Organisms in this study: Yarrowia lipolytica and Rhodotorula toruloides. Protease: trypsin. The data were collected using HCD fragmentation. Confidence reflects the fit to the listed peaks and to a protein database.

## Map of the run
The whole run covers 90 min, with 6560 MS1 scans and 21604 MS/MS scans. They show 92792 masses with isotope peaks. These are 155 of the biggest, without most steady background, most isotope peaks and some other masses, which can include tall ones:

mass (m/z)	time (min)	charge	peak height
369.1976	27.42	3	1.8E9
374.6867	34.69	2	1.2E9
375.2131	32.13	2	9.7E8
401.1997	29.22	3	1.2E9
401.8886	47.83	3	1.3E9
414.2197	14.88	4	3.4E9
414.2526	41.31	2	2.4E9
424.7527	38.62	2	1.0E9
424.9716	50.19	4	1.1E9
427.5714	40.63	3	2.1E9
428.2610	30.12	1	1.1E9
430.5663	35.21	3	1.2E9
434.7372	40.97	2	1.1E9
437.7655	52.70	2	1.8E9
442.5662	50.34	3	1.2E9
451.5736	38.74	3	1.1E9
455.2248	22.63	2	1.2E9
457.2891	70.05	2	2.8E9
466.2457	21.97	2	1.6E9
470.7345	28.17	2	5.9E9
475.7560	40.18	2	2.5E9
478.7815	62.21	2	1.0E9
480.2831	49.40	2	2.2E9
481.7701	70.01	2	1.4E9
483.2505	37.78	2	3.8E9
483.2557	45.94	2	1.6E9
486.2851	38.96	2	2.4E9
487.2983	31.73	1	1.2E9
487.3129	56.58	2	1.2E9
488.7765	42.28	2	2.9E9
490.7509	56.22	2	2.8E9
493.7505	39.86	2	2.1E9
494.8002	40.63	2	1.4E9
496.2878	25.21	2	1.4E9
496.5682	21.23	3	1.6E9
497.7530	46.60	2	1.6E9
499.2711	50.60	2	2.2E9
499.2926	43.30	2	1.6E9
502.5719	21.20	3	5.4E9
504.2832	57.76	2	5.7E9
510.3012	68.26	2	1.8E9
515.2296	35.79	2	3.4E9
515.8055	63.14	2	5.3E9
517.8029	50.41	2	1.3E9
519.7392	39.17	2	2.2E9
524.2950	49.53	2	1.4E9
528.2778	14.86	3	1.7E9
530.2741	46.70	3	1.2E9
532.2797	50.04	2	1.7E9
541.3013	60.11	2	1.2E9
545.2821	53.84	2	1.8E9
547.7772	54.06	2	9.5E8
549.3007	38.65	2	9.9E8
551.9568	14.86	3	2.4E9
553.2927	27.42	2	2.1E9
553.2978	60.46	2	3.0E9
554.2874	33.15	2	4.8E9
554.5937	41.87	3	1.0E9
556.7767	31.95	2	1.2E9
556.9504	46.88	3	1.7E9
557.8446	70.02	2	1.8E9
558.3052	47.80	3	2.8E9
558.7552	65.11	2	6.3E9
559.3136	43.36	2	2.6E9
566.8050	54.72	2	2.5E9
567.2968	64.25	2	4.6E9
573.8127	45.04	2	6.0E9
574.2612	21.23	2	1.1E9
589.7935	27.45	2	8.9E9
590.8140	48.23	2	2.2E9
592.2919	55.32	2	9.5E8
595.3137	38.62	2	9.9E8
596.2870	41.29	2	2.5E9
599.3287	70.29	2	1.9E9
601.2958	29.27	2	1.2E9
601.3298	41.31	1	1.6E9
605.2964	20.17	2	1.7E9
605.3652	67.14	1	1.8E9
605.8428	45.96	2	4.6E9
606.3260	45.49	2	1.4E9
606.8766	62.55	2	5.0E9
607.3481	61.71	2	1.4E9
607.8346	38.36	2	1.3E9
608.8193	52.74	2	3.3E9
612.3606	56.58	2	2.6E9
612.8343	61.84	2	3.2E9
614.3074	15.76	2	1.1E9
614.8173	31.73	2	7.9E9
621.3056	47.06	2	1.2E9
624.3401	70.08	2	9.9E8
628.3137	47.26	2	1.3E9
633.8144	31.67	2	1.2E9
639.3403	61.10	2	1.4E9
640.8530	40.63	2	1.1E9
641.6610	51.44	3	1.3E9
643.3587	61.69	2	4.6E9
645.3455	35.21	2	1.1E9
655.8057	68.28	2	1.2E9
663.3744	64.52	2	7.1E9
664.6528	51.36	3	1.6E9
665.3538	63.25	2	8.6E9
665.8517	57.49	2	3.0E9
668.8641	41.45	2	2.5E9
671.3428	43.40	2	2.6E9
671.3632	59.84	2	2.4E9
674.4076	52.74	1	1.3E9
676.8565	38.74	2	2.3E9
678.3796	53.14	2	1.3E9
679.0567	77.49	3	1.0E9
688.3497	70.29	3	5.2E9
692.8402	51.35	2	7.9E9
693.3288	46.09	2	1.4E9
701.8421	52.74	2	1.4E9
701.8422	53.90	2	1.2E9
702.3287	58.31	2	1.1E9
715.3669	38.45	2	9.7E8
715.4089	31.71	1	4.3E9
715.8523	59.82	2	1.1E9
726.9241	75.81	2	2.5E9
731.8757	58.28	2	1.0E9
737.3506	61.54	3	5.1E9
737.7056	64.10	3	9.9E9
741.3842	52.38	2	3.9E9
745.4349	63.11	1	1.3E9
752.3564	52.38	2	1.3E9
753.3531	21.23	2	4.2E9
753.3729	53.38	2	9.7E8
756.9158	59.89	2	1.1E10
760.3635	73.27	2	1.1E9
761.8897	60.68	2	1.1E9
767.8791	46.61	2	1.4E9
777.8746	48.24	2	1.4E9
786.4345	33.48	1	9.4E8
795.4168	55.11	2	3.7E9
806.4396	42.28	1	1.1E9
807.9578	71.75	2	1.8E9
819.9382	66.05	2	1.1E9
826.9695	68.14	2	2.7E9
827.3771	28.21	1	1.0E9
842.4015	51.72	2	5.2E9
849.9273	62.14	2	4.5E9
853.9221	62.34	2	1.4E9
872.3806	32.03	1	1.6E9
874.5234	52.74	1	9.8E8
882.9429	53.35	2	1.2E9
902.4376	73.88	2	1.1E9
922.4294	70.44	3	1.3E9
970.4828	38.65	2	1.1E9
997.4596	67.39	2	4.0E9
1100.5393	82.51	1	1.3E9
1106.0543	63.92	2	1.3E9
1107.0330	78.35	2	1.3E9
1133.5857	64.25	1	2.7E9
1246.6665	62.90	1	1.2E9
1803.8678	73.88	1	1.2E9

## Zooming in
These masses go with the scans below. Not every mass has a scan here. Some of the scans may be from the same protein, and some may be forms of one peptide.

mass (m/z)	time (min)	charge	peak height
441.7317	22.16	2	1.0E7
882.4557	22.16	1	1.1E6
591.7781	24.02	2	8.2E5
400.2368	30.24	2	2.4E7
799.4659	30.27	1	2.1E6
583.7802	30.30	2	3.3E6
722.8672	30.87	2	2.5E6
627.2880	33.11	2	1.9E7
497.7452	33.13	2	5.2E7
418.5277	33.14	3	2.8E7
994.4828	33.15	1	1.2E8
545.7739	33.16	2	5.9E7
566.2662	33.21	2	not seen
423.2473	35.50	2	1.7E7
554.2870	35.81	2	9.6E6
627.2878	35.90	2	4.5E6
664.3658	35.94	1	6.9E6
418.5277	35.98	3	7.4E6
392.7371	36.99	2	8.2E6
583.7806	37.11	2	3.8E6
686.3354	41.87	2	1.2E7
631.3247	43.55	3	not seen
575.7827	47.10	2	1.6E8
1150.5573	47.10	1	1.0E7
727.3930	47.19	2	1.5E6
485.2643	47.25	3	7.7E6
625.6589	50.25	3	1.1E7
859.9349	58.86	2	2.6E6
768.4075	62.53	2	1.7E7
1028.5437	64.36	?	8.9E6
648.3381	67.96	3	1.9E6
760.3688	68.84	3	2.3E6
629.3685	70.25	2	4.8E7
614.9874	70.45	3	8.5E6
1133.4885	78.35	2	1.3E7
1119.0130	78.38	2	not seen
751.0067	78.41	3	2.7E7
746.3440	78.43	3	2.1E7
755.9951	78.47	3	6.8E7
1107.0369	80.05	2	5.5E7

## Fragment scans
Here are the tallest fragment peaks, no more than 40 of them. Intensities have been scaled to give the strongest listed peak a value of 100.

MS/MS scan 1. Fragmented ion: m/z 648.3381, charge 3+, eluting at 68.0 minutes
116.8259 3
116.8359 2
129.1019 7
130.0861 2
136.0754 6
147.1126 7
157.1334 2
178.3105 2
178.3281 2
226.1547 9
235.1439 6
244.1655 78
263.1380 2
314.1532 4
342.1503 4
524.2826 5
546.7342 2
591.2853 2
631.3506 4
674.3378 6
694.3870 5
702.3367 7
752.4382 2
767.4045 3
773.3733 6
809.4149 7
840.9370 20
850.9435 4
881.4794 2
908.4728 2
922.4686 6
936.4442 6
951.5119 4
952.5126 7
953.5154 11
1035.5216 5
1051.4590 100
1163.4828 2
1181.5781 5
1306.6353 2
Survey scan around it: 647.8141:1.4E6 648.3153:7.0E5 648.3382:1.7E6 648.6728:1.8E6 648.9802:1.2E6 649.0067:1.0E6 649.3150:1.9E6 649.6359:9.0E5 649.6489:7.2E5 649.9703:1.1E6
Peak assignments: 524.2826: y4 | 694.3870: y6 +GI | 809.4149: y7 +D | 908.4728: y8 +V | 767.4045: y14++ | 840.9370: y15++ +F | 922.4686: y16++ +Y | 263.1380: b2 +VY | 936.4442: b8 | 1035.5216: b9 +V | 1306.6353: b12 +VDG | 235.1439: a2 | 136.0754: Y immonium
Sequence: VYFARPDSVVDGISVYR
Match confidence: very high, 99%
Alternatives: nothing close
Source protein: Amidophosphoribosyltransferase (RHTO0S_07e06106g, A0A061AZL1)

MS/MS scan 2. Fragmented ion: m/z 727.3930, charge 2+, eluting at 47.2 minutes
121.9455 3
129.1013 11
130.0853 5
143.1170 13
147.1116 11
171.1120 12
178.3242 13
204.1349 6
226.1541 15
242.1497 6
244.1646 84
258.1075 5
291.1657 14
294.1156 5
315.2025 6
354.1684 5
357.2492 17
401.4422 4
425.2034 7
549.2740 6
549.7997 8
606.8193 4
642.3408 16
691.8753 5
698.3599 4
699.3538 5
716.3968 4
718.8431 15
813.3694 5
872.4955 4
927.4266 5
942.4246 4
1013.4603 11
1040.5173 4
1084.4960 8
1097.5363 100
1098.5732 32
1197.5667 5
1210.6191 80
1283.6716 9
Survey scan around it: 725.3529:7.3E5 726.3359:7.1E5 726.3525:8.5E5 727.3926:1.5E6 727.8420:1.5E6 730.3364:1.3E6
Peak assignments: 147.1116: y1 +K | 244.1646: y2 +P | 357.2492: y3 +I | 716.3968: y6 +PFD | 872.4955: y7 +R | 549.7997: y9++ +PE | 606.8193: y10++ +N | 1283.6716: y11 +A | 642.3408: y11++ | 691.8753: y12++ +V | 171.1120: b2 +AV | 242.1497: b3 +A | 1097.5363: b10 | 549.2740: b10++ | 1210.6191: b11 +I | 129.1013: y1-H2O | 130.0853: y1-NH3 | 226.1541: y2-H2O | 143.1170: a2
Sequence: AVANPERPFDIPK
Match confidence: very high, 99%
Alternatives: nothing close
Source protein: malate dehydrogenase (FGENESH: predicted gene_15.109, A0A0K3CQJ5)

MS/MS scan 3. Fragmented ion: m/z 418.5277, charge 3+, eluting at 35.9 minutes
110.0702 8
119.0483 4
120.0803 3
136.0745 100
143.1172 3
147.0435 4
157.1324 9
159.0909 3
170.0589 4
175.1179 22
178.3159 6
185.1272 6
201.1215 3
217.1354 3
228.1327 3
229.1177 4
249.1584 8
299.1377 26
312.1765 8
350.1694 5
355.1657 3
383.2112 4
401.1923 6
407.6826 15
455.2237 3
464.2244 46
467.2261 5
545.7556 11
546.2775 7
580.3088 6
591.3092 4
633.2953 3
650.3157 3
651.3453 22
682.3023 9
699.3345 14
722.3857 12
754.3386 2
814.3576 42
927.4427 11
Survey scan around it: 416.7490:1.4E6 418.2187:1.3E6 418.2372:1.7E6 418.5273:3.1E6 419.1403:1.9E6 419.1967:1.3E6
Peak assignments: 175.1179: y1 +R | 312.1765: y2 +H | 383.2112: y3 +A | 546.2775: y4 +Y | 699.3345: y5 +H(+15.99) | 350.1694: y5++ | 814.3576: y6 +D | 407.6826: y6++ | 927.4427: y7 +L | 464.2244: y7++ | 545.7556: y8++ +Y | 682.3023: y5-NH3 | 455.2237: y7-H2O++ | 299.1377: a2 | 201.1215: internal LD-CO | 229.1177: internal LD | 110.0702: H immonium | 136.0745: Y immonium
Sequence: YYLDH(+15.99)YAHR
Match confidence: high, 90%
Alternatives: nothing close
Source protein: Amidophosphoribosyltransferase (RHTO0S_07e06106g, A0A061AZL1)

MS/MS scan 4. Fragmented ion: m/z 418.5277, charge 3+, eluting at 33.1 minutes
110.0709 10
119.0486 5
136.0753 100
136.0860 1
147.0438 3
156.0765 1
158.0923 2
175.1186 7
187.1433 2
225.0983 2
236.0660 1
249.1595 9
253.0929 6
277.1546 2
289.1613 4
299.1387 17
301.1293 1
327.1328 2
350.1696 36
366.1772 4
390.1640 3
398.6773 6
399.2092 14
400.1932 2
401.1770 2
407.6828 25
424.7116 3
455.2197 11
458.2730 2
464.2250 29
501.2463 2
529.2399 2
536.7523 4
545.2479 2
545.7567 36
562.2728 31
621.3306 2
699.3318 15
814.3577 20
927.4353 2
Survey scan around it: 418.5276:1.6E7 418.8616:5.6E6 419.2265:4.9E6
The same precursor as scan 3, but 3 min earlier. A modification may sit on another residue here, which would move the fragments between the two sites. Recurring here: scan 3's y1, y5, y5++, y6, y6++, y7, y7++ and y8++.
Peak assignments: 175.1186: y1 +R | 399.2092: y3 +AH(+15.99) | 562.2728: y4 +Y | 699.3318: y5 +H | 350.1696: y5++ | 814.3577: y6 +D | 407.6828: y6++ | 927.4353: y7 +L | 464.2250: y7++ | 545.7567: y8++ +Y | 327.1328: b2 +YY | 158.0923: y1-NH3 | 156.0765: y2-NH3++ | 545.2479: y4-NH3 | 398.6773: y6-H2O++ | 455.2197: y7-H2O++ | 536.7523: y8-H2O++ | 299.1387: a2 | 225.0983: internal AH(+15.99) | 249.1595: internal YL-CO | 253.0929: internal DH | 277.1546: internal YL | 301.1293: internal HY | 366.1772: internal LDH | 529.2399: internal YLDH | 110.0709: H immonium | 136.0753: Y immonium
Sequence: YYLDHYAH(+15.99)R
Match confidence: moderate, 75%
Alternatives: something unlisted, very low, 25%
Source protein: Amidophosphoribosyltransferase (RHTO0S_07e06106g, A0A061AZL1), if the peptide is right

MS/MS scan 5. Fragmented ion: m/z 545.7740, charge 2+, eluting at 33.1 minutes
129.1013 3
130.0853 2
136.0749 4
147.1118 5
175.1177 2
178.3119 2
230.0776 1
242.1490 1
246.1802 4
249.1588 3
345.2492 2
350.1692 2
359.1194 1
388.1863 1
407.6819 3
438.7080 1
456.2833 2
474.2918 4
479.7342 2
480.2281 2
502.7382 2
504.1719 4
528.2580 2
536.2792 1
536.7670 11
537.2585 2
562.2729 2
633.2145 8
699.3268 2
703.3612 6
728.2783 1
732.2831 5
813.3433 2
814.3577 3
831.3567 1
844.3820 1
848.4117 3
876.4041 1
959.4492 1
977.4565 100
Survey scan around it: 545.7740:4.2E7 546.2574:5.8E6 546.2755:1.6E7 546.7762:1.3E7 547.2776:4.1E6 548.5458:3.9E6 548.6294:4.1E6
Peak assignments: 147.1118: y1 +K | 246.1802: y2 +V | 345.2492: y3 +V | 474.2918: y4 +E | 703.3612: y7 +GGD | 977.4565: y9 +Q(-17.03)Y | 388.1863: b3 +IQ(-17.03)Y | 129.1013: y1-H2O | 130.0853: y1-NH3 | 456.2833: y4-H2O | 848.4117: y8-H2O | 959.4492: y9-H2O | 480.2281: y9-H2O++ | 536.7670: prec-H2O++ | 537.2585: prec-NH3++ | 230.0776: internal GGD | 359.1194: internal GGDE | 136.0749: Y immonium
Sequence: IQ(-17.03)YGGDEVVK
Match confidence: moderate, 70%
Alternatives: something unlisted, very low, 30%
Source protein: malate dehydrogenase (FGENESH: predicted gene_15.109, A0A0K3CQJ5), if the peptide is right

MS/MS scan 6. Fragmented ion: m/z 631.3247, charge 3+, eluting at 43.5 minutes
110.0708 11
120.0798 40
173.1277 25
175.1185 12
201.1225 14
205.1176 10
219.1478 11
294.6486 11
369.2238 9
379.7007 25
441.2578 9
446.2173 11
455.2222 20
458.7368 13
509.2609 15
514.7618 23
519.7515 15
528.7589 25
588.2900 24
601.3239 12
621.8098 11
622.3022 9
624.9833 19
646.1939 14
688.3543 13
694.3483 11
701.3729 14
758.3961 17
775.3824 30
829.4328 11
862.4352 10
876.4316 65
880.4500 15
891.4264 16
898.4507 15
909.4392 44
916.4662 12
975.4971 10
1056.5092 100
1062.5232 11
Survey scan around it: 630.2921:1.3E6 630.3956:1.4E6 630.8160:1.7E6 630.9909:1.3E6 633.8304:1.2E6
Peak assignments: 601.3239: y5 | 688.3543: y6 +S | 775.3824: y7 +S | 876.4316: y8 +T | 975.4971: y9 +V | 1062.5232: y10 +S | 441.2578: b5 | 588.2900: b6 +M(+15.99) | 294.6486: b6++ | 701.3729: b7 +I | 758.3961: b8 +G | 379.7007: b8++ | 829.4328: b9 +A | 916.4662: b10 +S | 458.7368: b10++ | 694.3483: b15++ | 898.4507: b10-H2O | 624.9833: prec-H2O+++ | 173.1277: internal VT-CO | 201.1225: internal VT
Sequence: RAGVGM(+15.99)IGASVTSSPELDK selected as M+1
Match confidence: very high, 99%
Alternatives: nothing close
Source protein: GTP cyclohydrolase II (FGENESH: predicted gene_2.563, A0A0K3C9F8)

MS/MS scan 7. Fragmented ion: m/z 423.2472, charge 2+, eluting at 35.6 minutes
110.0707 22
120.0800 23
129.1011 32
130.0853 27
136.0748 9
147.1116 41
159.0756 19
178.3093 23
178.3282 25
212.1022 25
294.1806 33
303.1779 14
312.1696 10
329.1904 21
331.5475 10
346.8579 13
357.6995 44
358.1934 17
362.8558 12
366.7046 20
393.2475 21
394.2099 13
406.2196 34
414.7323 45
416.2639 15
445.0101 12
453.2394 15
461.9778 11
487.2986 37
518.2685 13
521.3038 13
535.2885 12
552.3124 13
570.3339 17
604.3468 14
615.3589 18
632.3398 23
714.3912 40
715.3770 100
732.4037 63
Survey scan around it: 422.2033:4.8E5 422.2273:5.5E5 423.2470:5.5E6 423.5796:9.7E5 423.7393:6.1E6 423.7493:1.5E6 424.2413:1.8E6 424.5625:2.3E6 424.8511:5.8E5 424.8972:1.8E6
Peak assignments: 147.1116: y1 +K | 294.1806: y2 +F | 393.2475: y3 +V | 521.3038: y4 +Q | 604.3468: y5 +T(-18.01) | 732.4037: y6 +Q | 366.7046: y6++ | 453.2394: b4 | 552.3124: b5 +V | 129.1011: y1-H2O | 130.0853: y1-NH3 | 714.3912: y6-H2O | 715.3770: y6-NH3 | 357.6995: y6-H2O++ | 358.1934: y6-NH3++ | 535.2885: b5-NH3 | 414.7323: prec-NH3++ | 212.1022: internal QT(-18.01) | 120.0800: F immonium
Sequence: LQT(-18.01)QVFK
Match confidence: high, 90%
Alternatives: nothing close
Source protein: 40S ribosomal protein S9 (AAT19DRAFT_10737, A0A2S9ZZM3)

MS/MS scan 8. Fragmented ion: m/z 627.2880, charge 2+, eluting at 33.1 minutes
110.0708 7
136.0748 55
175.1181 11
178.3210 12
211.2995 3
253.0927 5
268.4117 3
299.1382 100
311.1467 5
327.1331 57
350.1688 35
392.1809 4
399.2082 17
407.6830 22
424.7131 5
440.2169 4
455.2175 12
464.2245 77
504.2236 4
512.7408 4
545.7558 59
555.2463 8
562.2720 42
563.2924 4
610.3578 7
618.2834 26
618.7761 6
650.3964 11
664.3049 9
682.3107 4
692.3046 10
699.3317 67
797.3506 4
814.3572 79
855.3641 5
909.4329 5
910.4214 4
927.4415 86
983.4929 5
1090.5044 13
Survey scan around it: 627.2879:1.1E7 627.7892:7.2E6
Same neutral mass as scan 3, at another charge, but 3 min earlier. A modification may sit on another residue here, which would move the fragments between the two sites. Recurring here: that scan's y1, y5, y5++, y6, y6++, y7, y7++ and y8++.
Peak assignments: 175.1181: y1 +R | 399.2082: y3 +AH(+15.99) | 562.2720: y4 +Y | 699.3317: y5 +H | 350.1688: y5++ | 814.3572: y6 +D | 407.6830: y6++ | 927.4415: y7 +L | 464.2245: y7++ | 1090.5044: y8 +Y | 545.7558: y8++ | 327.1331: b2 +YY | 440.2169: b3 +L | 555.2463: b4 +D | 692.3046: b5 +H | 855.3641: b6 +Y | 311.1467: y2-NH3 | 682.3107: y5-NH3 | 909.4329: y7-H2O | 910.4214: y7-NH3 | 455.2175: y7-H2O++ | 299.1382: a2 | 664.3049: a5 | 618.2834: prec-H2O++ | 618.7761: prec-NH3++ | 253.0927: internal DH | 392.1809: internal YLD | 110.0708: H immonium | 136.0748: Y immonium
Sequence: YYLDHYAH(+15.99)R
Match confidence: moderate, 75%
Alternatives: something unlisted, very low, 25%
Source protein: Amidophosphoribosyltransferase (RHTO0S_07e06106g, A0A061AZL1), if the peptide is right

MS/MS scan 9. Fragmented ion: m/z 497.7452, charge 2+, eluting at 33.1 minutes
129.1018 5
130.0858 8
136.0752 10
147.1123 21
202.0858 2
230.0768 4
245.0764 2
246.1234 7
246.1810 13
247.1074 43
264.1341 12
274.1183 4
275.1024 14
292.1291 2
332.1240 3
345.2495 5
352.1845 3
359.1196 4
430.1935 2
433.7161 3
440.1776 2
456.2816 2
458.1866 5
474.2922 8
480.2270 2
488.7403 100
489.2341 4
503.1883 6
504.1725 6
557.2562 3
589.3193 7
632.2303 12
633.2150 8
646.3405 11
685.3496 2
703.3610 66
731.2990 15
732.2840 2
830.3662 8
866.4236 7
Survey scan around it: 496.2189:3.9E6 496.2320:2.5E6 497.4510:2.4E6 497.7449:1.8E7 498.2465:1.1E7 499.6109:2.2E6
Peak assignments: 147.1123: y1 +K | 246.1810: y2 +V | 345.2495: y3 +V | 474.2922: y4 +E | 589.3193: y5 +D | 646.3405: y6 +G | 703.3610: y7 +G | 352.1845: y7++ | 866.4236: y8 +Y | 433.7161: y8++ | 292.1291: b2 +QY | 129.1018: y1-H2O | 130.0858: y1-NH3 | 456.2816: y4-H2O | 685.3496: y7-H2O | 274.1183: b2-H2O | 275.1024: b2-NH3 | 332.1240: b3-NH3 | 503.1883: b5-H2O | 504.1725: b5-NH3 | 632.2303: b6-H2O | 633.2150: b6-NH3 | 731.2990: b7-H2O | 732.2840: b7-NH3 | 830.3662: b8-H2O | 264.1341: a2 | 488.7403: prec-H2O++ | 489.2341: prec-NH3++ | 230.0768: internal GGD | 245.0764: internal DE | 359.1196: internal GGDE | 136.0752: Y immonium
Sequence: QYGGDEVVK
Match confidence: very high, 99%
Alternatives: nothing close
Source protein: malate dehydrogenase (FGENESH: predicted gene_15.109, A0A0K3CQJ5)

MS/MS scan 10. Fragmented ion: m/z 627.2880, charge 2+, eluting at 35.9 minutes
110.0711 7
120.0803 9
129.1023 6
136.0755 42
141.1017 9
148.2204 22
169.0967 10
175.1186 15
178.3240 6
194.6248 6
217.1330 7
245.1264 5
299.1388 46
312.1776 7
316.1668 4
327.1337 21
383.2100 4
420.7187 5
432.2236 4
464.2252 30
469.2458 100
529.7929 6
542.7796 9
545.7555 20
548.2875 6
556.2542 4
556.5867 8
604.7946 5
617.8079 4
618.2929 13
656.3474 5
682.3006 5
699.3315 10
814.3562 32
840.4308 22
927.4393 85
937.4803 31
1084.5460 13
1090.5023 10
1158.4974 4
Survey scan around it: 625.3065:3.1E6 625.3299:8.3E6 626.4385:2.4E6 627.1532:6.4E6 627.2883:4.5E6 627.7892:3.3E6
Same neutral mass as scan 3, in a different charge state and at about the same time. Shared peaks include that scan's y1, y2, y3, y5, y6, y7, y7++ and y8++.
Peak assignments: 175.1186: y1 +R | 312.1776: y2 +H | 383.2100: y3 +A | 699.3315: y5 +H(+15.99)Y | 814.3562: y6 +D | 927.4393: y7 +L | 464.2252: y7++ | 1090.5023: y8 +Y | 545.7555: y8++ | 327.1337: b2 +YY | 682.3006: y5-NH3 | 299.1388: a2 | 110.0711: H immonium | 136.0755: Y immonium
Sequence: YYLDH(+15.99)YAHR
Match confidence: moderate, 70%
Alternatives: something unlisted, very low, 30%
Source protein: Amidophosphoribosyltransferase (RHTO0S_07e06106g, A0A061AZL1), if the peptide is right

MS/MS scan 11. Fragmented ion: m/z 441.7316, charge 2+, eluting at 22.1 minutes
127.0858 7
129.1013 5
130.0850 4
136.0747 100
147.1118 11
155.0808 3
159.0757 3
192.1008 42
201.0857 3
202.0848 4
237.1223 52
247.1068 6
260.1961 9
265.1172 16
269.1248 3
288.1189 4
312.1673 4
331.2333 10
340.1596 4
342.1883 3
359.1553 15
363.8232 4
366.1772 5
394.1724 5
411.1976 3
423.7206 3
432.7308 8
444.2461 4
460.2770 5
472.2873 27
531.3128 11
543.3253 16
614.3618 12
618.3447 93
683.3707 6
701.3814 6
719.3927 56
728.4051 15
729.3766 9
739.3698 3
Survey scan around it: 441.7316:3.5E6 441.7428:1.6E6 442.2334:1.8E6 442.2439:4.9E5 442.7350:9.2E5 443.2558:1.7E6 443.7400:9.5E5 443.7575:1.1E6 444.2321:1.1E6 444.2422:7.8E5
Peak assignments: 147.1118: y1 +K | 260.1961: y2 +L | 331.2333: y3 +A | 460.2770: y4 +E | 531.3128: y5 +A | 618.3447: y6 +S | 719.3927: y7 +T | 265.1172: b2 +YT | 129.1013: y1-H2O | 130.0850: y1-NH3 | 701.3814: y7-H2O | 247.1068: b2-H2O | 237.1223: a2 | 432.7308: prec-H2O++ | 159.0757: internal SA | 201.0857: internal AE | 288.1189: internal SAE | 359.1553: internal SAEA | 136.0747: Y immonium
Sequence: YTSAEALK
Match confidence: very high, 99%
Alternatives: nothing close
Source protein: BY PROTMAP: gi|472581809|gb|EMS19524.1| enoyl-CoA hydratase/isomerase family protein [Rhodosporidium toruloides NP11] gi|647402545|emb|CDR48778.1| RHTO0S20e01200g1_1 [Rhodosporidium toruloides] (FGENESH: predicted gene_15.48, A0A0K3CUH6)
Likely also present: GPNAAPLSR (2+), giving 155.0808: b2 | 269.1248: b3 | 340.1596: b4 | 411.1976: b5 | 472.2873: y4 | 543.3253: y5 | 614.3618: y6 | 728.4051: y7

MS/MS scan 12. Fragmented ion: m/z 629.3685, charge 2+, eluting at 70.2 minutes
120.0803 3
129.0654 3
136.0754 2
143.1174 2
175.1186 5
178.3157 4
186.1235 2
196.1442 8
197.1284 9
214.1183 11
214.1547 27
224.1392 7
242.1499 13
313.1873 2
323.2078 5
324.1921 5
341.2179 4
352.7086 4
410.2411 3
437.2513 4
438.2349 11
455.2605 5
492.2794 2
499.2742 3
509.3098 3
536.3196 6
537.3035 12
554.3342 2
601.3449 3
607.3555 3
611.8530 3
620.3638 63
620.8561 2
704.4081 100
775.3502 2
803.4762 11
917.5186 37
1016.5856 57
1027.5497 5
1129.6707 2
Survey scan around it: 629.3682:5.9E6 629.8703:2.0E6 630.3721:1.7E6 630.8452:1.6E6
Peak assignments: 175.1186: y1 +R | 607.3555: y5 | 704.4081: y6 +P | 352.7086: y6++ | 803.4762: y7 +V | 917.5186: y8 +N | 1016.5856: y9 +V | 1129.6707: y10 +I | 242.1499: b2 +QI | 341.2179: b3 +V | 455.2605: b4 +N | 554.3342: b5 +V | 224.1392: b2-H2O | 323.2078: b3-H2O | 324.1921: b3-NH3 | 437.2513: b4-H2O | 438.2349: b4-NH3 | 536.3196: b5-H2O | 537.3035: b5-NH3 | 214.1547: a2 | 620.3638: prec-H2O++ | 620.8561: prec-NH3++ | 186.1235: internal VN-CO | 197.1284: internal VP | 214.1183: internal VN | 313.1873: internal VNV | 410.2411: internal VNVP | 120.0803: F immonium
Sequence: QIVNVPSFVVR
Match confidence: very high, 99%
Alternatives: nothing close
Source protein: 40S ribosomal protein S9 (AAT19DRAFT_10737, A0A2S9ZZM3)

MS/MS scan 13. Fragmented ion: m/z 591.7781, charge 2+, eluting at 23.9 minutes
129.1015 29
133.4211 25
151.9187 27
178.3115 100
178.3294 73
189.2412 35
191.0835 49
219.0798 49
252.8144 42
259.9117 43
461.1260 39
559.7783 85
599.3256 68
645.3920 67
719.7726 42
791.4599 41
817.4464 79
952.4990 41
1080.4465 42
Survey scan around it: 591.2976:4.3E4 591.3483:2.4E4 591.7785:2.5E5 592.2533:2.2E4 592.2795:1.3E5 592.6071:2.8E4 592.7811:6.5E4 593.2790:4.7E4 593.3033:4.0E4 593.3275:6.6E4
Peak assignments: 645.3920: y7 | 817.4464: y9 +GD | 219.0798: b2 +M(+15.99)A | 129.1015: y1-H2O | 191.0835: a2 | 559.7783: prec-CH4SO++
Sequence: M(+15.99)AM(+15.99)GDALAATAK
Match confidence: high, 90%
Alternatives: nothing close
Source protein: Amidophosphoribosyltransferase (RHTO0S_07e06106g, A0A061AZL1)

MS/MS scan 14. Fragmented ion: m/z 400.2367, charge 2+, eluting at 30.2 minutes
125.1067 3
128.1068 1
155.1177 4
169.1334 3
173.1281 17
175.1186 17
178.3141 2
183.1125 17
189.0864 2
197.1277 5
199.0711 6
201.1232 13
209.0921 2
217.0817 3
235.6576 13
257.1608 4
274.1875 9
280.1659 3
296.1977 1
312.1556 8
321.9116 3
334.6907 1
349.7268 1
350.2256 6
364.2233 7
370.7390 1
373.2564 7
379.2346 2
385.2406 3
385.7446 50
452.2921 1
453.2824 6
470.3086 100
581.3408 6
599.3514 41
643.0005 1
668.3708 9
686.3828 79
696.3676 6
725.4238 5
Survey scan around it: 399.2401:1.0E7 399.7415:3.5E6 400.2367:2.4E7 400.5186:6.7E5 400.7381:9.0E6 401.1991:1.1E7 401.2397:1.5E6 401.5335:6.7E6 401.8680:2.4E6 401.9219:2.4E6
Peak assignments: 175.1186: y1 +R | 274.1875: y2 +V | 373.2564: y3 +V | 470.3086: y4 +P | 235.6576: y4++ | 599.3514: y5 +E | 686.3828: y6 +S | 201.1232: b2 +LS | 257.1608: y2-NH3 | 453.2824: y4-NH3 | 581.3408: y5-H2O | 668.3708: y6-H2O | 334.6907: y6-H2O++ | 183.1125: b2-H2O | 312.1556: b3-H2O | 173.1281: a2 | 169.1334: internal PV-CO | 189.0864: internal SE-CO | 197.1277: internal PV | 199.0711: internal SE-H2O | 217.0817: internal SE | 296.1977: internal PVV
Sequence: LSEPVVR
Match confidence: very high, 99%
Alternatives: nothing close
Source protein: BY PROTMAP: gi|472581809|gb|EMS19524.1| enoyl-CoA hydratase/isomerase family protein [Rhodosporidium toruloides NP11] gi|647402545|emb|CDR48778.1| RHTO0S20e01200g1_1 [Rhodosporidium toruloides] (FGENESH: predicted gene_15.48, A0A0K3CUH6)

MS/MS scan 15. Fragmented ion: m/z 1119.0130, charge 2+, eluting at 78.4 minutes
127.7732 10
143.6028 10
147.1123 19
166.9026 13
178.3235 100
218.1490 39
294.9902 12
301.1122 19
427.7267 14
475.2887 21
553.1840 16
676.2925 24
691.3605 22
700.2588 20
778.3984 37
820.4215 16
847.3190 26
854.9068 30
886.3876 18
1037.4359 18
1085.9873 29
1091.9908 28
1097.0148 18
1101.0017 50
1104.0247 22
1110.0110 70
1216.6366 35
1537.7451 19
Peak assignments: 147.1123: y1 +K | 218.1490: y2 +A | 475.2887: y5 +GTV | 691.3605: y7 +SE | 778.3984: y8 +S | 1216.6366: y12 | 1537.7451: y15 +FSS | 301.1122: b3 +DQG | 553.1840: b5 +VE(+23.96) | 700.2588: b6 +F | 847.3190: b7 +F | 1110.0110: prec-H2O++
Sequence: DQGVEFFSSPVELSSEGTVAK with an aluminium ion in place of three protons (+23.958 Da) (unlocalised)
Match confidence: high, 90%
Alternatives: nothing close
Source protein: malate dehydrogenase (FGENESH: predicted gene_15.109, A0A0K3CQJ5)

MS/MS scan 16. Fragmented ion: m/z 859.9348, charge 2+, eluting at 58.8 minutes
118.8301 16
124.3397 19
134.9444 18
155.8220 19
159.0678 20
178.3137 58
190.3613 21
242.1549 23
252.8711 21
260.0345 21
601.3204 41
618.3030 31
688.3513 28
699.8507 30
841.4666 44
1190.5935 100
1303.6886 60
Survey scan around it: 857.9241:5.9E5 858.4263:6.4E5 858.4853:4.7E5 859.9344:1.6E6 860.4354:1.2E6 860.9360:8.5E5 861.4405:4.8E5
Peak assignments: 601.3204: y5 | 688.3513: y6 +S | 1190.5935: y12 | 1303.6886: y13 +I
Sequence: AGVGMIGASVTSSPELDK
Match confidence: low, 60%
Alternatives: something unlisted, low, 40%
Source protein: GTP cyclohydrolase II (FGENESH: predicted gene_2.563, A0A0K3C9F8), if the peptide is right

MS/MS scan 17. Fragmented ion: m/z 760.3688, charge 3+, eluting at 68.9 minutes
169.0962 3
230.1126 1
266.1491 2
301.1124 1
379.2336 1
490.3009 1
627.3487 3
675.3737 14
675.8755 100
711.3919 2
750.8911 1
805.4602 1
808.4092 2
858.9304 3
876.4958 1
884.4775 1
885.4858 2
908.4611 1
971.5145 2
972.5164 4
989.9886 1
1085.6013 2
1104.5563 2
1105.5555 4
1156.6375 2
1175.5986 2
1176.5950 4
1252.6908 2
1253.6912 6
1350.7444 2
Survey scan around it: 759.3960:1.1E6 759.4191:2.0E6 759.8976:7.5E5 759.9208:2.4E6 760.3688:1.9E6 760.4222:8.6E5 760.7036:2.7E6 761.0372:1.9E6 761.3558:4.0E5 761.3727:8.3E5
Peak assignments: 808.4092: y15++ | 858.9304: y16++ +T | 908.4611: y17++ +V | 989.9886: y18++ +Y | 301.1124: b3 +NGE
Sequence: NGEYVTGGVDEAYLSHIEGLR
Match confidence: low, 60%
Alternatives: something unlisted, low, 40%
Source protein: Amidophosphoribosyltransferase (RHTO0S_07e06106g, A0A061AZL1), if the peptide is right

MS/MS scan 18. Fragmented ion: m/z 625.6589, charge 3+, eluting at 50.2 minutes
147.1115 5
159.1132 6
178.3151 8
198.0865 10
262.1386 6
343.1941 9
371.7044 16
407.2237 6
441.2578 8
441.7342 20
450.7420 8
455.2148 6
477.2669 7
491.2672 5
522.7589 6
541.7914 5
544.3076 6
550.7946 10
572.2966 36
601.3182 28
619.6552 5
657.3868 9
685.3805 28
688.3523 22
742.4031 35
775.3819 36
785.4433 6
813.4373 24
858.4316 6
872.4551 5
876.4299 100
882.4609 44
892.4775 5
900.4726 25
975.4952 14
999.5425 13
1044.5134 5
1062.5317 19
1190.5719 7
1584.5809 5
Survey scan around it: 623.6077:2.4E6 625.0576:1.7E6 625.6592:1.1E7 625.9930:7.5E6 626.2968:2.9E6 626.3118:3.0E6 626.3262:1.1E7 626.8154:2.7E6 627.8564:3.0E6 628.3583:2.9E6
Peak assignments: 147.1115: y1 +K | 262.1386: y2 +D | 601.3182: y5 +PEL | 688.3523: y6 +S | 775.3819: y7 +S | 876.4299: y8 +T | 975.4952: y9 +V | 1062.5317: y10 +S | 441.2578: b5 | 572.2966: b6 +M | 685.3805: b7 +I | 343.1941: b7++ | 742.4031: b8 +G | 371.7044: b8++ | 813.4373: b9 +A | 407.2237: b9++ | 900.4726: b10 +S | 450.7420: b10++ | 999.5425: b11 +V | 550.7946: b12++ +T | 1044.5134: y10-H2O | 522.7589: y10-H2O++ | 882.4609: b10-H2O | 441.7342: b10-H2O++ | 491.2672: b11-H2O++ | 541.7914: b12-H2O++ | 657.3868: a7 | 785.4433: a9 | 619.6552: prec-H2O+++ | 455.2148: internal PELD
Sequence: RAGVGMIGASVTSSPELDK
Match confidence: very high, 99%
Alternatives: nothing close
Source protein: GTP cyclohydrolase II (FGENESH: predicted gene_2.563, A0A0K3C9F8)

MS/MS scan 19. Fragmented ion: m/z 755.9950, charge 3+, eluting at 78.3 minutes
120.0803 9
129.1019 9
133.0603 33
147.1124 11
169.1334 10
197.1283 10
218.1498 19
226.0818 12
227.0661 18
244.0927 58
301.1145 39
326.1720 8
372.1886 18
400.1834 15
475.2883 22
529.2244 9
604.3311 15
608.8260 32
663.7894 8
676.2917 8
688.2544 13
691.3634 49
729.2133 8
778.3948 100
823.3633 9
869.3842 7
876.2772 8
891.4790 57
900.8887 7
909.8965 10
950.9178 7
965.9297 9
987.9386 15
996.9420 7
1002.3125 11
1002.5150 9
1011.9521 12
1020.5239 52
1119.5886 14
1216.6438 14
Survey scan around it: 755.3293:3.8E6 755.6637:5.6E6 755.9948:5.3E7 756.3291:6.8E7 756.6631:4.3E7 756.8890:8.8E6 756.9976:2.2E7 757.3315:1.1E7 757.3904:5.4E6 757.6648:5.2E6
Peak assignments: none
Sequence: no confident match

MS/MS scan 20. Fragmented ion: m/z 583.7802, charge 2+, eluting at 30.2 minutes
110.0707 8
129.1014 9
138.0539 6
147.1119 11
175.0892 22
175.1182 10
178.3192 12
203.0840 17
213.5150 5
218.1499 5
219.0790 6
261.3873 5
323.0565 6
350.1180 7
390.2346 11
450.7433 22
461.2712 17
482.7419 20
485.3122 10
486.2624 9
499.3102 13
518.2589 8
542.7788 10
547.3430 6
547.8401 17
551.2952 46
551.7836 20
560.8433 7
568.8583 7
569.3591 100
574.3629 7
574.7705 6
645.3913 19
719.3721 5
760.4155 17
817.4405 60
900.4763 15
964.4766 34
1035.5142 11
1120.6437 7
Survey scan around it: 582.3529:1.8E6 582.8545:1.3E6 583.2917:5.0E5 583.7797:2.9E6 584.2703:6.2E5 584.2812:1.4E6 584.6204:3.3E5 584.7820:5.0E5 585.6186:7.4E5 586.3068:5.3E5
Against scan 13, this peptide measures about 16.00 Da lighter. Shared peaks include that scan's y7 and y9. Shifted by that mass: scan 13's b2 to 203.0840.
Peak assignments: 147.1119: y1 +K | 218.1499: y2 +A | 390.2346: y4 +AT | 461.2712: y5 +A | 645.3913: y7 +AL | 760.4155: y8 +D | 817.4405: y9 +G | 964.4766: y10 +M(+15.99) | 482.7419: y10++ | 1035.5142: y11 +A | 518.2589: y11++ | 203.0840: b2 +MA | 350.1180: b3 +M(+15.99) | 129.1014: y1-H2O | 900.4763: y10-CH4SO | 450.7433: y10-CH4SO++ | 486.2624: y11-CH4SO++ | 175.0892: a2 | 551.7836: prec-CH4SO++ | 574.7705: prec-H2O++ | 219.0790: internal AM(+15.99)
Sequence: MAM(+15.99)GDALAATAK
Match confidence: very high, 99%
Alternatives: nothing close
Source protein: Amidophosphoribosyltransferase (RHTO0S_07e06106g, A0A061AZL1)

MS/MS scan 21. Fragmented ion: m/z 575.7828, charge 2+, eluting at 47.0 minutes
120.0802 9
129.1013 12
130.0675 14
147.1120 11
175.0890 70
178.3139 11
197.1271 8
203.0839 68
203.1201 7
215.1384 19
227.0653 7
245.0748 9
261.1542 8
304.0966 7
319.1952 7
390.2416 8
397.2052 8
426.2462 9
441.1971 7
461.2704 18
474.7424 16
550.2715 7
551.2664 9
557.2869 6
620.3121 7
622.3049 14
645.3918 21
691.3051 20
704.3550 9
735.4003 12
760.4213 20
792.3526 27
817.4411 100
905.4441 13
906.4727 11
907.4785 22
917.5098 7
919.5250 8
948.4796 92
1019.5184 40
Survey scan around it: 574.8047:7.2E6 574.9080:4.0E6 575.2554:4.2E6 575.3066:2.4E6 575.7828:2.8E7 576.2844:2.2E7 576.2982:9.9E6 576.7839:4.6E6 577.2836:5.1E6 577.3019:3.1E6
Compared with scan 20, the neutral mass is about 15.99 Da lighter. Shared peaks include scan 20's b2, y1, y5, y7, y8 and y9. Moved by the same mass, divided by the ion's charge: scan 20's y10 to 948.4796, y10++ to 474.7424, y11 to 1019.5184.
Peak assignments: 147.1120: y1 +K | 319.1952: y3 +TA | 461.2704: y5 +AA | 645.3918: y7 +AL | 760.4213: y8 +D | 817.4411: y9 +G | 948.4796: y10 +M | 474.7424: y10++ | 1019.5184: y11 +A | 203.0839: b2 +MA | 129.1013: y1-H2O | 175.0890: a2 | 304.0966: internal MGD
Sequence: MAMGDALAATAK
Match confidence: very high, 99%
Alternatives: nothing close
Source protein: Amidophosphoribosyltransferase (RHTO0S_07e06106g, A0A061AZL1)

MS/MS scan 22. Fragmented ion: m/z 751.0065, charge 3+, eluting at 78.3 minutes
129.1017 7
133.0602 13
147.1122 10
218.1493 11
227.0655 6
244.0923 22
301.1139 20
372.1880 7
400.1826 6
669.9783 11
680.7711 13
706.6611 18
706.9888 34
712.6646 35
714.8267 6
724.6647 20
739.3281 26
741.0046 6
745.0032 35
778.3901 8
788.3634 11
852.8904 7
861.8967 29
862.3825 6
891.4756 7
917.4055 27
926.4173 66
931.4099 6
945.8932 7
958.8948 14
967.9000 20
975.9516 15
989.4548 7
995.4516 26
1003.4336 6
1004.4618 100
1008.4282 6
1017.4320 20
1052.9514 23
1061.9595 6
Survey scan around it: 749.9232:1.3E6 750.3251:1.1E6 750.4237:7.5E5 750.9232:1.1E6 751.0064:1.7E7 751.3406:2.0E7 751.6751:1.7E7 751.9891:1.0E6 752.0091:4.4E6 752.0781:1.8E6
Compared with scan 15, this peptide measures about 13.99 Da heavier. Shared peaks include scan 15's b3, y1, y2 and y8.
Peak assignments: 147.1122: y1 +K | 218.1493: y2 +A | 778.3901: y8 | 891.4756: y9 +L | 714.8267: y14++ | 788.3634: y15++ +F | 861.8967: y16++ +F | 926.4173: y17++ +E | 975.9516: y18++ +V | 1004.4618: y19++ +G | 669.9783: y19+++ | 712.6646: y20+++ +Q | 244.0923: b2 +DQ | 301.1139: b3 +G | 400.1826: b4 +V | 129.1017: y1-H2O | 852.8904: y16-H2O++ | 917.4055: y17-H2O++ | 995.4516: y19-H2O++ | 227.0655: b2-NH3 | 372.1880: a4 | 745.0032: prec-H2O+++
Sequence: DQGVEFFSSPVELSSEGTVAK, carrying a calcium ion in place of two protons (+37.947 Da) at an undetermined site
Match confidence: high, 90%
Alternatives: nothing close
Source protein: malate dehydrogenase (FGENESH: predicted gene_15.109, A0A0K3CQJ5)

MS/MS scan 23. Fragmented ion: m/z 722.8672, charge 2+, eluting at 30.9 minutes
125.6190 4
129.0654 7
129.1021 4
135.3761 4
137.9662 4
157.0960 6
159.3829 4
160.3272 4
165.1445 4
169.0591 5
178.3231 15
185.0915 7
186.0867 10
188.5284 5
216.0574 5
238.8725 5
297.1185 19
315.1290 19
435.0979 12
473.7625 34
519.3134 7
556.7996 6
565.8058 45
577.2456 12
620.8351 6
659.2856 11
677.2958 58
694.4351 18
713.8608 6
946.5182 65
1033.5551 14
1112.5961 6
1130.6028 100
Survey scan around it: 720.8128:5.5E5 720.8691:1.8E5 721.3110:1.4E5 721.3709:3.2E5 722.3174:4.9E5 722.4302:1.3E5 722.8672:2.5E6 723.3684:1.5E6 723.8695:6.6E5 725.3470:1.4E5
Peak assignments: 519.3134: y5 | 946.5182: y10 | 473.7625: y10++ | 1033.5551: y11 +S | 1130.6028: y12 +P | 565.8058: y12++ | 315.1290: b3 +EGQ | 129.1021: y1-H2O | 1112.5961: y12-H2O | 556.7996: y12-H2O++ | 620.8351: y13-H2O++ | 169.0591: b2-H2O | 297.1185: b3-H2O | 713.8608: prec-H2O++ | 157.0960: internal PS-CO | 185.0915: internal PS | 186.0867: internal GQ
Sequence: EGQPSPGTTASTLAK
Match confidence: high, 90%
Alternatives: nothing close
Source protein: Proteophosphoglycan 5 (FGENESH: predicted gene_11.25, A0A0K3CL35)

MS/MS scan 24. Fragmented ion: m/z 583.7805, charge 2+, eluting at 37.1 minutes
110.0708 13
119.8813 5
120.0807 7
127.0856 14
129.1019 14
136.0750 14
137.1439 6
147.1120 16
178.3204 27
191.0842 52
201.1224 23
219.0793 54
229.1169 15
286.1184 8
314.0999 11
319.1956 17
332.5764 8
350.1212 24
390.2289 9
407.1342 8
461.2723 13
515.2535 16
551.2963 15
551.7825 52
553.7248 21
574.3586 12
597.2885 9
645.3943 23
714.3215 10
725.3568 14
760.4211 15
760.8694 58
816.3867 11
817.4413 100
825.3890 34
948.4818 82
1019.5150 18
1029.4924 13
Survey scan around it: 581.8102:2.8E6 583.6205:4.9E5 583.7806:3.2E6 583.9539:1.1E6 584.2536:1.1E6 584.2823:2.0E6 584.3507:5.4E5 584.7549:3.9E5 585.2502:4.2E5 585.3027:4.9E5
Same precursor as scan 20, but 7 min later. A modification may sit on another residue here, which would move the fragments between the two sites. Recurring here: that scan's b3, y1, y4, y5, y7, y8 and y9.
Peak assignments: 147.1120: y1 +K | 319.1956: y3 +TA | 390.2289: y4 +A | 461.2723: y5 +A | 574.3586: y6 +L | 645.3943: y7 +A | 760.4211: y8 +D | 817.4413: y9 +G | 948.4818: y10 +M | 1019.5150: y11 +A | 219.0793: b2 +M(+15.99)A | 350.1212: b3 +M | 407.1342: b4 +G | 129.1019: y1-H2O | 201.1224: y2-NH3 | 191.0842: a2 | 551.7825: prec-CH4SO++
Sequence: M(+15.99)AMGDALAATAK
Match confidence: very high, 99%
Alternatives: nothing close
Source protein: Amidophosphoribosyltransferase (RHTO0S_07e06106g, A0A061AZL1)

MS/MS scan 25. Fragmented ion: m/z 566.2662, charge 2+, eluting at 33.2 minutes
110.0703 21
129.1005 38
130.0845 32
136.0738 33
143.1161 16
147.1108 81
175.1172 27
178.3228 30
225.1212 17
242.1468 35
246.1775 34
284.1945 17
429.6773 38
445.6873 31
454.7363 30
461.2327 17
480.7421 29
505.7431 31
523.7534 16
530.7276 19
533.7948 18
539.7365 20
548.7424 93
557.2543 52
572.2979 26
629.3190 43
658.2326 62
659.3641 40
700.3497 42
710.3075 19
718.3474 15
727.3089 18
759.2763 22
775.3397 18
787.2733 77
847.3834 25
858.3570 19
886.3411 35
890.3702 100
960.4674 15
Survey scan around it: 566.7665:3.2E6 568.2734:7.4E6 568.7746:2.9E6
Peak assignments: 147.1108: y1 +K | 246.1775: y2 +V | 727.3089: y7 | 890.3702: y8 +Y | 445.6873: y8++ | 242.1468: b2 +IQ | 658.2326: b6 | 787.2733: b7 +E | 886.3411: b8 +V | 129.1005: y1-H2O | 130.0845: y1-NH3 | 225.1212: b2-NH3 | 759.2763: a7 | 557.2543: prec-H2O++ | 136.0738: Y immonium
Sequence: IQYGGDEVVK plus an aluminium ion in place of three protons (+23.958 Da), site not determined
Match confidence: high, 90%
Alternatives: nothing close
Source protein: malate dehydrogenase (FGENESH: predicted gene_15.109, A0A0K3CQJ5)

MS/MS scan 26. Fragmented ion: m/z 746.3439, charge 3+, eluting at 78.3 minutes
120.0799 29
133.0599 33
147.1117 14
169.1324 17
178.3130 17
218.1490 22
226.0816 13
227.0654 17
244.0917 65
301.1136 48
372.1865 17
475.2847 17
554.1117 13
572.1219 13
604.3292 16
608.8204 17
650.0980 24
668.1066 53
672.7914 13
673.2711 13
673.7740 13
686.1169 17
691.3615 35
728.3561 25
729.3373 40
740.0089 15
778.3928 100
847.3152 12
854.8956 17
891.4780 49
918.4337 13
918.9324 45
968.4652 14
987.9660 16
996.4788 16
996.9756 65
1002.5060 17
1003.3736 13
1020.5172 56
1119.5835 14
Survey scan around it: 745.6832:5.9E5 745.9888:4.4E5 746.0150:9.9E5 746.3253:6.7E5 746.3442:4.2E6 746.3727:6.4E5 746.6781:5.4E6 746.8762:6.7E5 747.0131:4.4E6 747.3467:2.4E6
Same neutral mass as scan 15, at another charge and at about the same time. Shared peaks include that scan's b3, b7, y1, y2, y5, y7 and y8.
Peak assignments: 147.1117: y1 +K | 218.1490: y2 +A | 475.2847: y5 +GTV | 604.3292: y6 +E | 691.3615: y7 +S | 778.3928: y8 +S | 891.4780: y9 +L | 1020.5172: y10 +E | 1119.5835: y11 +V | 608.8204: y12++ +P | 244.0917: b2 +DQ | 301.1136: b3 +G | 847.3152: b7 | 1002.5060: y10-H2O | 226.0816: b2-H2O | 227.0654: b2-NH3 | 1003.3736: b9-H2O | 120.0799: F immonium
Sequence: DQGVEFFSSPVELSSEGTVAK + an aluminium ion in place of three protons (+23.958 Da) (site open)
Match confidence: high, 90%
Alternatives: nothing close
Source protein: malate dehydrogenase (FGENESH: predicted gene_15.109, A0A0K3CQJ5)

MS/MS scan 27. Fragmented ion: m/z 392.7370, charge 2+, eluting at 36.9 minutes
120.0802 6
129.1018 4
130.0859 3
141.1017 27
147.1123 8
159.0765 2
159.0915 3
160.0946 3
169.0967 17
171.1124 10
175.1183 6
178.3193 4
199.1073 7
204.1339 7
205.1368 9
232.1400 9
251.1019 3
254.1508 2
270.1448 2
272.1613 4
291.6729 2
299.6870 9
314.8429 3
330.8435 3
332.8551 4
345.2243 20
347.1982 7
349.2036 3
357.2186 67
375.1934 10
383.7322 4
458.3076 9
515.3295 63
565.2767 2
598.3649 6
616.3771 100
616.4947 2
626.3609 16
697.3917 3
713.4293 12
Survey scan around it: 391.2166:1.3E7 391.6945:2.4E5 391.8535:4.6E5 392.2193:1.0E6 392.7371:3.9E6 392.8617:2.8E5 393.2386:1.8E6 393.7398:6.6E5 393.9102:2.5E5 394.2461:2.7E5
Peak assignments: 175.1183: y1 +R | 232.1400: y2 +G | 345.2243: y3 +L | 458.3076: y4 +L | 515.3295: y5 +G | 616.3771: y6 +T | 713.4293: y7 +P | 357.2186: y7++ | 169.0967: b2 +AP | 270.1448: b3 +T | 598.3649: y6-H2O | 299.6870: y6-H2O++ | 141.1017: a2 | 383.7322: prec-H2O++ | 159.0765: internal TG | 171.1124: internal GL | 199.1073: internal PT | 254.1508: internal TGL-H2O | 272.1613: internal TGL
Sequence: APTGLLGR
Match confidence: very high, 99%
Alternatives: nothing close
Source protein: Uncharacterized protein (AAT19DRAFT_8587, A0A2T0AHM9)

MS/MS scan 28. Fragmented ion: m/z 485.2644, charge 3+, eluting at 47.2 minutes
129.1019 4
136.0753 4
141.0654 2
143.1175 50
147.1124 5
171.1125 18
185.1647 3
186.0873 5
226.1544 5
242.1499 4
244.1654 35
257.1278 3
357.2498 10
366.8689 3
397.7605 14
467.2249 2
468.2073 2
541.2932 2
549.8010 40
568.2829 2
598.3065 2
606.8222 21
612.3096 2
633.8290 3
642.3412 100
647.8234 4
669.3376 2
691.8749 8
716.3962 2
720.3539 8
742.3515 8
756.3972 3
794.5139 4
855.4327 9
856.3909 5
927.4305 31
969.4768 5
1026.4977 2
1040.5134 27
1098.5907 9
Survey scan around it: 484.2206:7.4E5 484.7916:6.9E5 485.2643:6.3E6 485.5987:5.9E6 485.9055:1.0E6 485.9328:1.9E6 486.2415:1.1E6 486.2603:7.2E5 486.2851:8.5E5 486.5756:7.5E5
Same neutral mass as scan 2, in a different charge state and at about the same time. The peaks in common include that scan's y1, y2, y3, y6, y9++, y10++, y11++ and y12++.
Peak assignments: 147.1124: y1 +K | 244.1654: y2 +P | 357.2498: y3 +I | 716.3962: y6 +PFD | 1098.5907: y9 +PER | 549.8010: y9++ | 606.8222: y10++ +N | 642.3412: y11++ +A | 691.8749: y12++ +V | 171.1125: b2 +AV | 242.1499: b3 +A | 129.1019: y1-H2O | 226.1544: y2-H2O | 541.2932: y9-NH3++ | 598.3065: y10-NH3++ | 633.8290: y11-NH3++ | 143.1175: a2 | 186.0873: internal AN | 742.3515: internal PERPFD
Sequence: AVANPERPFDIPK
Match confidence: very high, 99%
Alternatives: nothing close
Source protein: malate dehydrogenase (FGENESH: predicted gene_15.109, A0A0K3CQJ5)

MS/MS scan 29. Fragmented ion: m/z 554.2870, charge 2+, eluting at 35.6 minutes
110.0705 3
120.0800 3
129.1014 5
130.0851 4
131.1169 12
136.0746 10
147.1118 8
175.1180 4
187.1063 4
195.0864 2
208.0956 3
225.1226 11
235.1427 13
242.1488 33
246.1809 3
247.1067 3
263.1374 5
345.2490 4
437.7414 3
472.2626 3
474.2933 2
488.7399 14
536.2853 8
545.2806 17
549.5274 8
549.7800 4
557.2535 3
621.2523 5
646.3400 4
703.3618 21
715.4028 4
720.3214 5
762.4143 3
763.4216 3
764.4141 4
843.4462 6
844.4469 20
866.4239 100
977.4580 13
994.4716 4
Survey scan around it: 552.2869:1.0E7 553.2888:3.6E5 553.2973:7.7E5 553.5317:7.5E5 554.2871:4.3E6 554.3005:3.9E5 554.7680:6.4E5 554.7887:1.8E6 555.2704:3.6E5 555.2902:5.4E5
Compared with scan 25, the neutral mass is about 23.96 Da lighter. Shared peaks include that scan's b2, y1 and y2. Moved by the same mass: scan 25's y7 to 703.3618, y8 to 866.4239.
Peak assignments: 147.1118: y1 +K | 246.1809: y2 +V | 345.2490: y3 +V | 474.2933: y4 +E | 646.3400: y6 +GD | 703.3618: y7 +G | 866.4239: y8 +Y | 242.1488: b2 +IQ | 129.1014: y1-H2O | 130.0851: y1-NH3 | 977.4580: y9-NH3 | 488.7399: y9-H2O++ | 225.1226: b2-NH3 | 545.2806: prec-H2O++ | 136.0746: Y immonium
Sequence: IQYGGDEVVK
Match confidence: very high, 99%
Alternatives: nothing close
Source protein: malate dehydrogenase (FGENESH: predicted gene_15.109, A0A0K3CQJ5)

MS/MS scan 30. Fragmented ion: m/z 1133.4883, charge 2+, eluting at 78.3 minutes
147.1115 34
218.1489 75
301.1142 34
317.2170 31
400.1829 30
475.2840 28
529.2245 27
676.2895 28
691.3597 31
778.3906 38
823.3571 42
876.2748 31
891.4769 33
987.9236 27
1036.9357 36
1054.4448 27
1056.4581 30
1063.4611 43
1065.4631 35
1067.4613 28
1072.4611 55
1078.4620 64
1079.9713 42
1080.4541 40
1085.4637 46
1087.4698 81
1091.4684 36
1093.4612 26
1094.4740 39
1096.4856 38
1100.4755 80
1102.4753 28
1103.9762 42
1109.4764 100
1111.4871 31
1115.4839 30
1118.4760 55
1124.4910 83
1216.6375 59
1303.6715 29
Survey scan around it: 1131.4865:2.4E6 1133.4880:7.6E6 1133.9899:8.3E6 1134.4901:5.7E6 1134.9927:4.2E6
Peak assignments: none
Sequence: no confident match

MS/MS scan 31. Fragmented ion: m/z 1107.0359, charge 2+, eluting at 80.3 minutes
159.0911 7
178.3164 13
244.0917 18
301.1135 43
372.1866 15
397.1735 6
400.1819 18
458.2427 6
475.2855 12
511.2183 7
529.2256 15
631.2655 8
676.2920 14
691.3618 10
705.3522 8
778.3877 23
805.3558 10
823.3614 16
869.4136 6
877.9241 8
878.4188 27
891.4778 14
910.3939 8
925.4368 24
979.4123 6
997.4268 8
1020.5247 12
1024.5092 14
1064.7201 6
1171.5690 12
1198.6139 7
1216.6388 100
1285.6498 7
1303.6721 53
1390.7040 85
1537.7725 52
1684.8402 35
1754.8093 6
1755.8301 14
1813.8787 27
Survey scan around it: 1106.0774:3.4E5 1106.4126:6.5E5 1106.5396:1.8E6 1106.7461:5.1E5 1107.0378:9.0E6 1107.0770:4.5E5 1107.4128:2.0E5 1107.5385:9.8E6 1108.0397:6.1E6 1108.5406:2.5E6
Relative to scan 26, this peptide measures about 23.95 Da lighter. Recurring here: scan 26's b2, b3, y5, y7, y8, y9 and y10. Shifted by that mass: that scan's b7 to 823.3614.
Peak assignments: 475.2855: y5 | 691.3618: y7 +SE | 778.3877: y8 +S | 891.4778: y9 +L | 1020.5247: y10 +E | 1216.6388: y12 +PV | 1303.6721: y13 +S | 1390.7040: y14 +S | 1537.7725: y15 +F | 1684.8402: y16 +F | 1813.8787: y17 +E | 244.0917: b2 +DQ | 301.1135: b3 +G | 400.1819: b4 +V | 529.2256: b5 +E | 676.2920: b6 +F | 823.3614: b7 +F | 910.3939: b8 +S | 997.4268: b9 +S | 1285.6498: y13-H2O | 511.2183: b5-H2O | 805.3558: b7-H2O | 979.4123: b9-H2O | 372.1866: a4
Sequence: DQGVEFFSSPVELSSEGTVAK
Match confidence: very high, 99%
Alternatives: nothing close
Source protein: malate dehydrogenase (FGENESH: predicted gene_15.109, A0A0K3CQJ5)

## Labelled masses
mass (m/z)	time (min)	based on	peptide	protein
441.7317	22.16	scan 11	YTSAEALK	BY PROTMAP: gi|472581809|gb|EMS19524.1| enoyl-CoA hydratase/isomerase family protein [Rhodosporidium toruloides NP11] gi|647402545|emb|CDR48778.1| RHTO0S20e01200g1_1 [Rhodosporidium toruloides] (A0A0K3CUH6)
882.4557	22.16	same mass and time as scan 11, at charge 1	YTSAEALK	BY PROTMAP: gi|472581809|gb|EMS19524.1| enoyl-CoA hydratase/isomerase family protein [Rhodosporidium toruloides NP11] gi|647402545|emb|CDR48778.1| RHTO0S20e01200g1_1 [Rhodosporidium toruloides] (A0A0K3CUH6)
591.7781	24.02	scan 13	M(+15.99)AM(+15.99)GDALAATAK	Amidophosphoribosyltransferase (A0A061AZL1)
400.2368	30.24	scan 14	LSEPVVR	BY PROTMAP: gi|472581809|gb|EMS19524.1| enoyl-CoA hydratase/isomerase family protein [Rhodosporidium toruloides NP11] gi|647402545|emb|CDR48778.1| RHTO0S20e01200g1_1 [Rhodosporidium toruloides] (A0A0K3CUH6)
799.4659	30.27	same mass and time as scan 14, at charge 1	LSEPVVR	BY PROTMAP: gi|472581809|gb|EMS19524.1| enoyl-CoA hydratase/isomerase family protein [Rhodosporidium toruloides NP11] gi|647402545|emb|CDR48778.1| RHTO0S20e01200g1_1 [Rhodosporidium toruloides] (A0A0K3CUH6)
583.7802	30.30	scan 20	MAM(+15.99)GDALAATAK	Amidophosphoribosyltransferase (A0A061AZL1)
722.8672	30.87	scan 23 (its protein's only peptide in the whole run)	EGQPSPGTTASTLAK	Proteophosphoglycan 5 (A0A0K3CL35) (rests on one peptide)
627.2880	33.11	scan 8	YYLDHYAH(+15.99)R (uncertain)	Amidophosphoribosyltransferase (A0A061AZL1), if the peptide is right
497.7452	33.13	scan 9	QYGGDEVVK	malate dehydrogenase (A0A0K3CQJ5)
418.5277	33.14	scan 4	YYLDHYAH(+15.99)R (uncertain)	Amidophosphoribosyltransferase (A0A061AZL1), if the peptide is right
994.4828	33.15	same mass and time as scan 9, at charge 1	QYGGDEVVK	malate dehydrogenase (A0A0K3CQJ5)
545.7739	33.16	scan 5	IQ(-17.03)YGGDEVVK (uncertain)	malate dehydrogenase (A0A0K3CQJ5), if the peptide is right
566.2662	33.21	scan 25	IQYGGDEVVK with an aluminium ion in place of three protons (+23.958 Da); the site is not settled	malate dehydrogenase (A0A0K3CQJ5)
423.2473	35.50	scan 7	LQT(-18.01)QVFK	40S ribosomal protein S9 (A0A2S9ZZM3)
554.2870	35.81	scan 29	IQYGGDEVVK	malate dehydrogenase (A0A0K3CQJ5)
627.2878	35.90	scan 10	YYLDH(+15.99)YAHR (uncertain)	Amidophosphoribosyltransferase (A0A061AZL1), if the peptide is right
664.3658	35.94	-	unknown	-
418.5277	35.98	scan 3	YYLDH(+15.99)YAHR	Amidophosphoribosyltransferase (A0A061AZL1)
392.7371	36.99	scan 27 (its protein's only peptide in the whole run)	APTGLLGR	Uncharacterized protein (A0A2T0AHM9) (rests on one peptide)
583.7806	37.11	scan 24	M(+15.99)AMGDALAATAK	Amidophosphoribosyltransferase (A0A061AZL1)
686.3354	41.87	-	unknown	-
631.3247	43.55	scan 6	RAGVGM(+15.99)IGASVTSSPELDK selected as M+1	GTP cyclohydrolase II (A0A0K3C9F8)
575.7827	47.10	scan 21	MAMGDALAATAK	Amidophosphoribosyltransferase (A0A061AZL1)
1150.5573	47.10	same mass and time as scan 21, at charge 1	MAMGDALAATAK	Amidophosphoribosyltransferase (A0A061AZL1)
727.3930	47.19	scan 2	AVANPERPFDIPK	malate dehydrogenase (A0A0K3CQJ5)
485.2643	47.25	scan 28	AVANPERPFDIPK	malate dehydrogenase (A0A0K3CQJ5)
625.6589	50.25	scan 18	RAGVGMIGASVTSSPELDK	GTP cyclohydrolase II (A0A0K3C9F8)
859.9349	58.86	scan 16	AGVGMIGASVTSSPELDK (uncertain)	GTP cyclohydrolase II (A0A0K3C9F8), if the peptide is right
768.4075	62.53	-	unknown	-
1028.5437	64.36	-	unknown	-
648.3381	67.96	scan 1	VYFARPDSVVDGISVYR	Amidophosphoribosyltransferase (A0A061AZL1)
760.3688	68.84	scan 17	NGEYVTGGVDEAYLSHIEGLR (uncertain)	Amidophosphoribosyltransferase (A0A061AZL1), if the peptide is right
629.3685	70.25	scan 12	QIVNVPSFVVR	40S ribosomal protein S9 (A0A2S9ZZM3)
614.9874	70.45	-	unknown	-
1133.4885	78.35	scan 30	unknown	-
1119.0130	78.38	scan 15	DQGVEFFSSPVELSSEGTVAK, carrying an aluminium ion in place of three protons (+23.958 Da) at an undetermined site	malate dehydrogenase (A0A0K3CQJ5)
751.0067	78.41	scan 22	DQGVEFFSSPVELSSEGTVAK with a calcium ion in place of two protons (+37.947 Da) (unlocalised)	malate dehydrogenase (A0A0K3CQJ5)
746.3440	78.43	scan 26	DQGVEFFSSPVELSSEGTVAK + an aluminium ion in place of three protons (+23.958 Da) (site open)	malate dehydrogenase (A0A0K3CQJ5)
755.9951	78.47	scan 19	unknown	-
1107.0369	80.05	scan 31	DQGVEFFSSPVELSSEGTVAK	malate dehydrogenase (A0A0K3CQJ5)

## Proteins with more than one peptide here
- Scans 1, 3, 13, 20, 21 and 24: 3 peptides of Amidophosphoribosyltransferase (RHTO0S_07e06106g, A0A061AZL1). These scans cover residues 115-123, 261-277 and 280-291 of its 566 residues. Scans 4, 8, 10 and 17 may belong here too.
- Scans 2, 9, 15, 22, 25, 26, 28, 29 and 31: 4 peptides of malate dehydrogenase (FGENESH: predicted gene_15.109, A0A0K3CQJ5). These scans cover residues 1839-1851, 2318-2327 and 2373-2393 of its 2428 residues. Scan 5 may belong here too.
- Scans 7 and 12: 2 peptides of 40S ribosomal protein S9 (AAT19DRAFT_10737, A0A2S9ZZM3). These scans cover residues 109-115 and 139-149 of its 195 residues.
- Scans 11 and 14: 2 peptides of BY PROTMAP: gi|472581809|gb|EMS19524.1| enoyl-CoA hydratase/isomerase family protein [Rhodosporidium toruloides NP11] gi|647402545|emb|CDR48778.1| RHTO0S20e01200g1_1 [Rhodosporidium toruloides] (FGENESH: predicted gene_15.48, A0A0K3CUH6). These scans cover residues 174-180 and 189-196 of its 278 residues.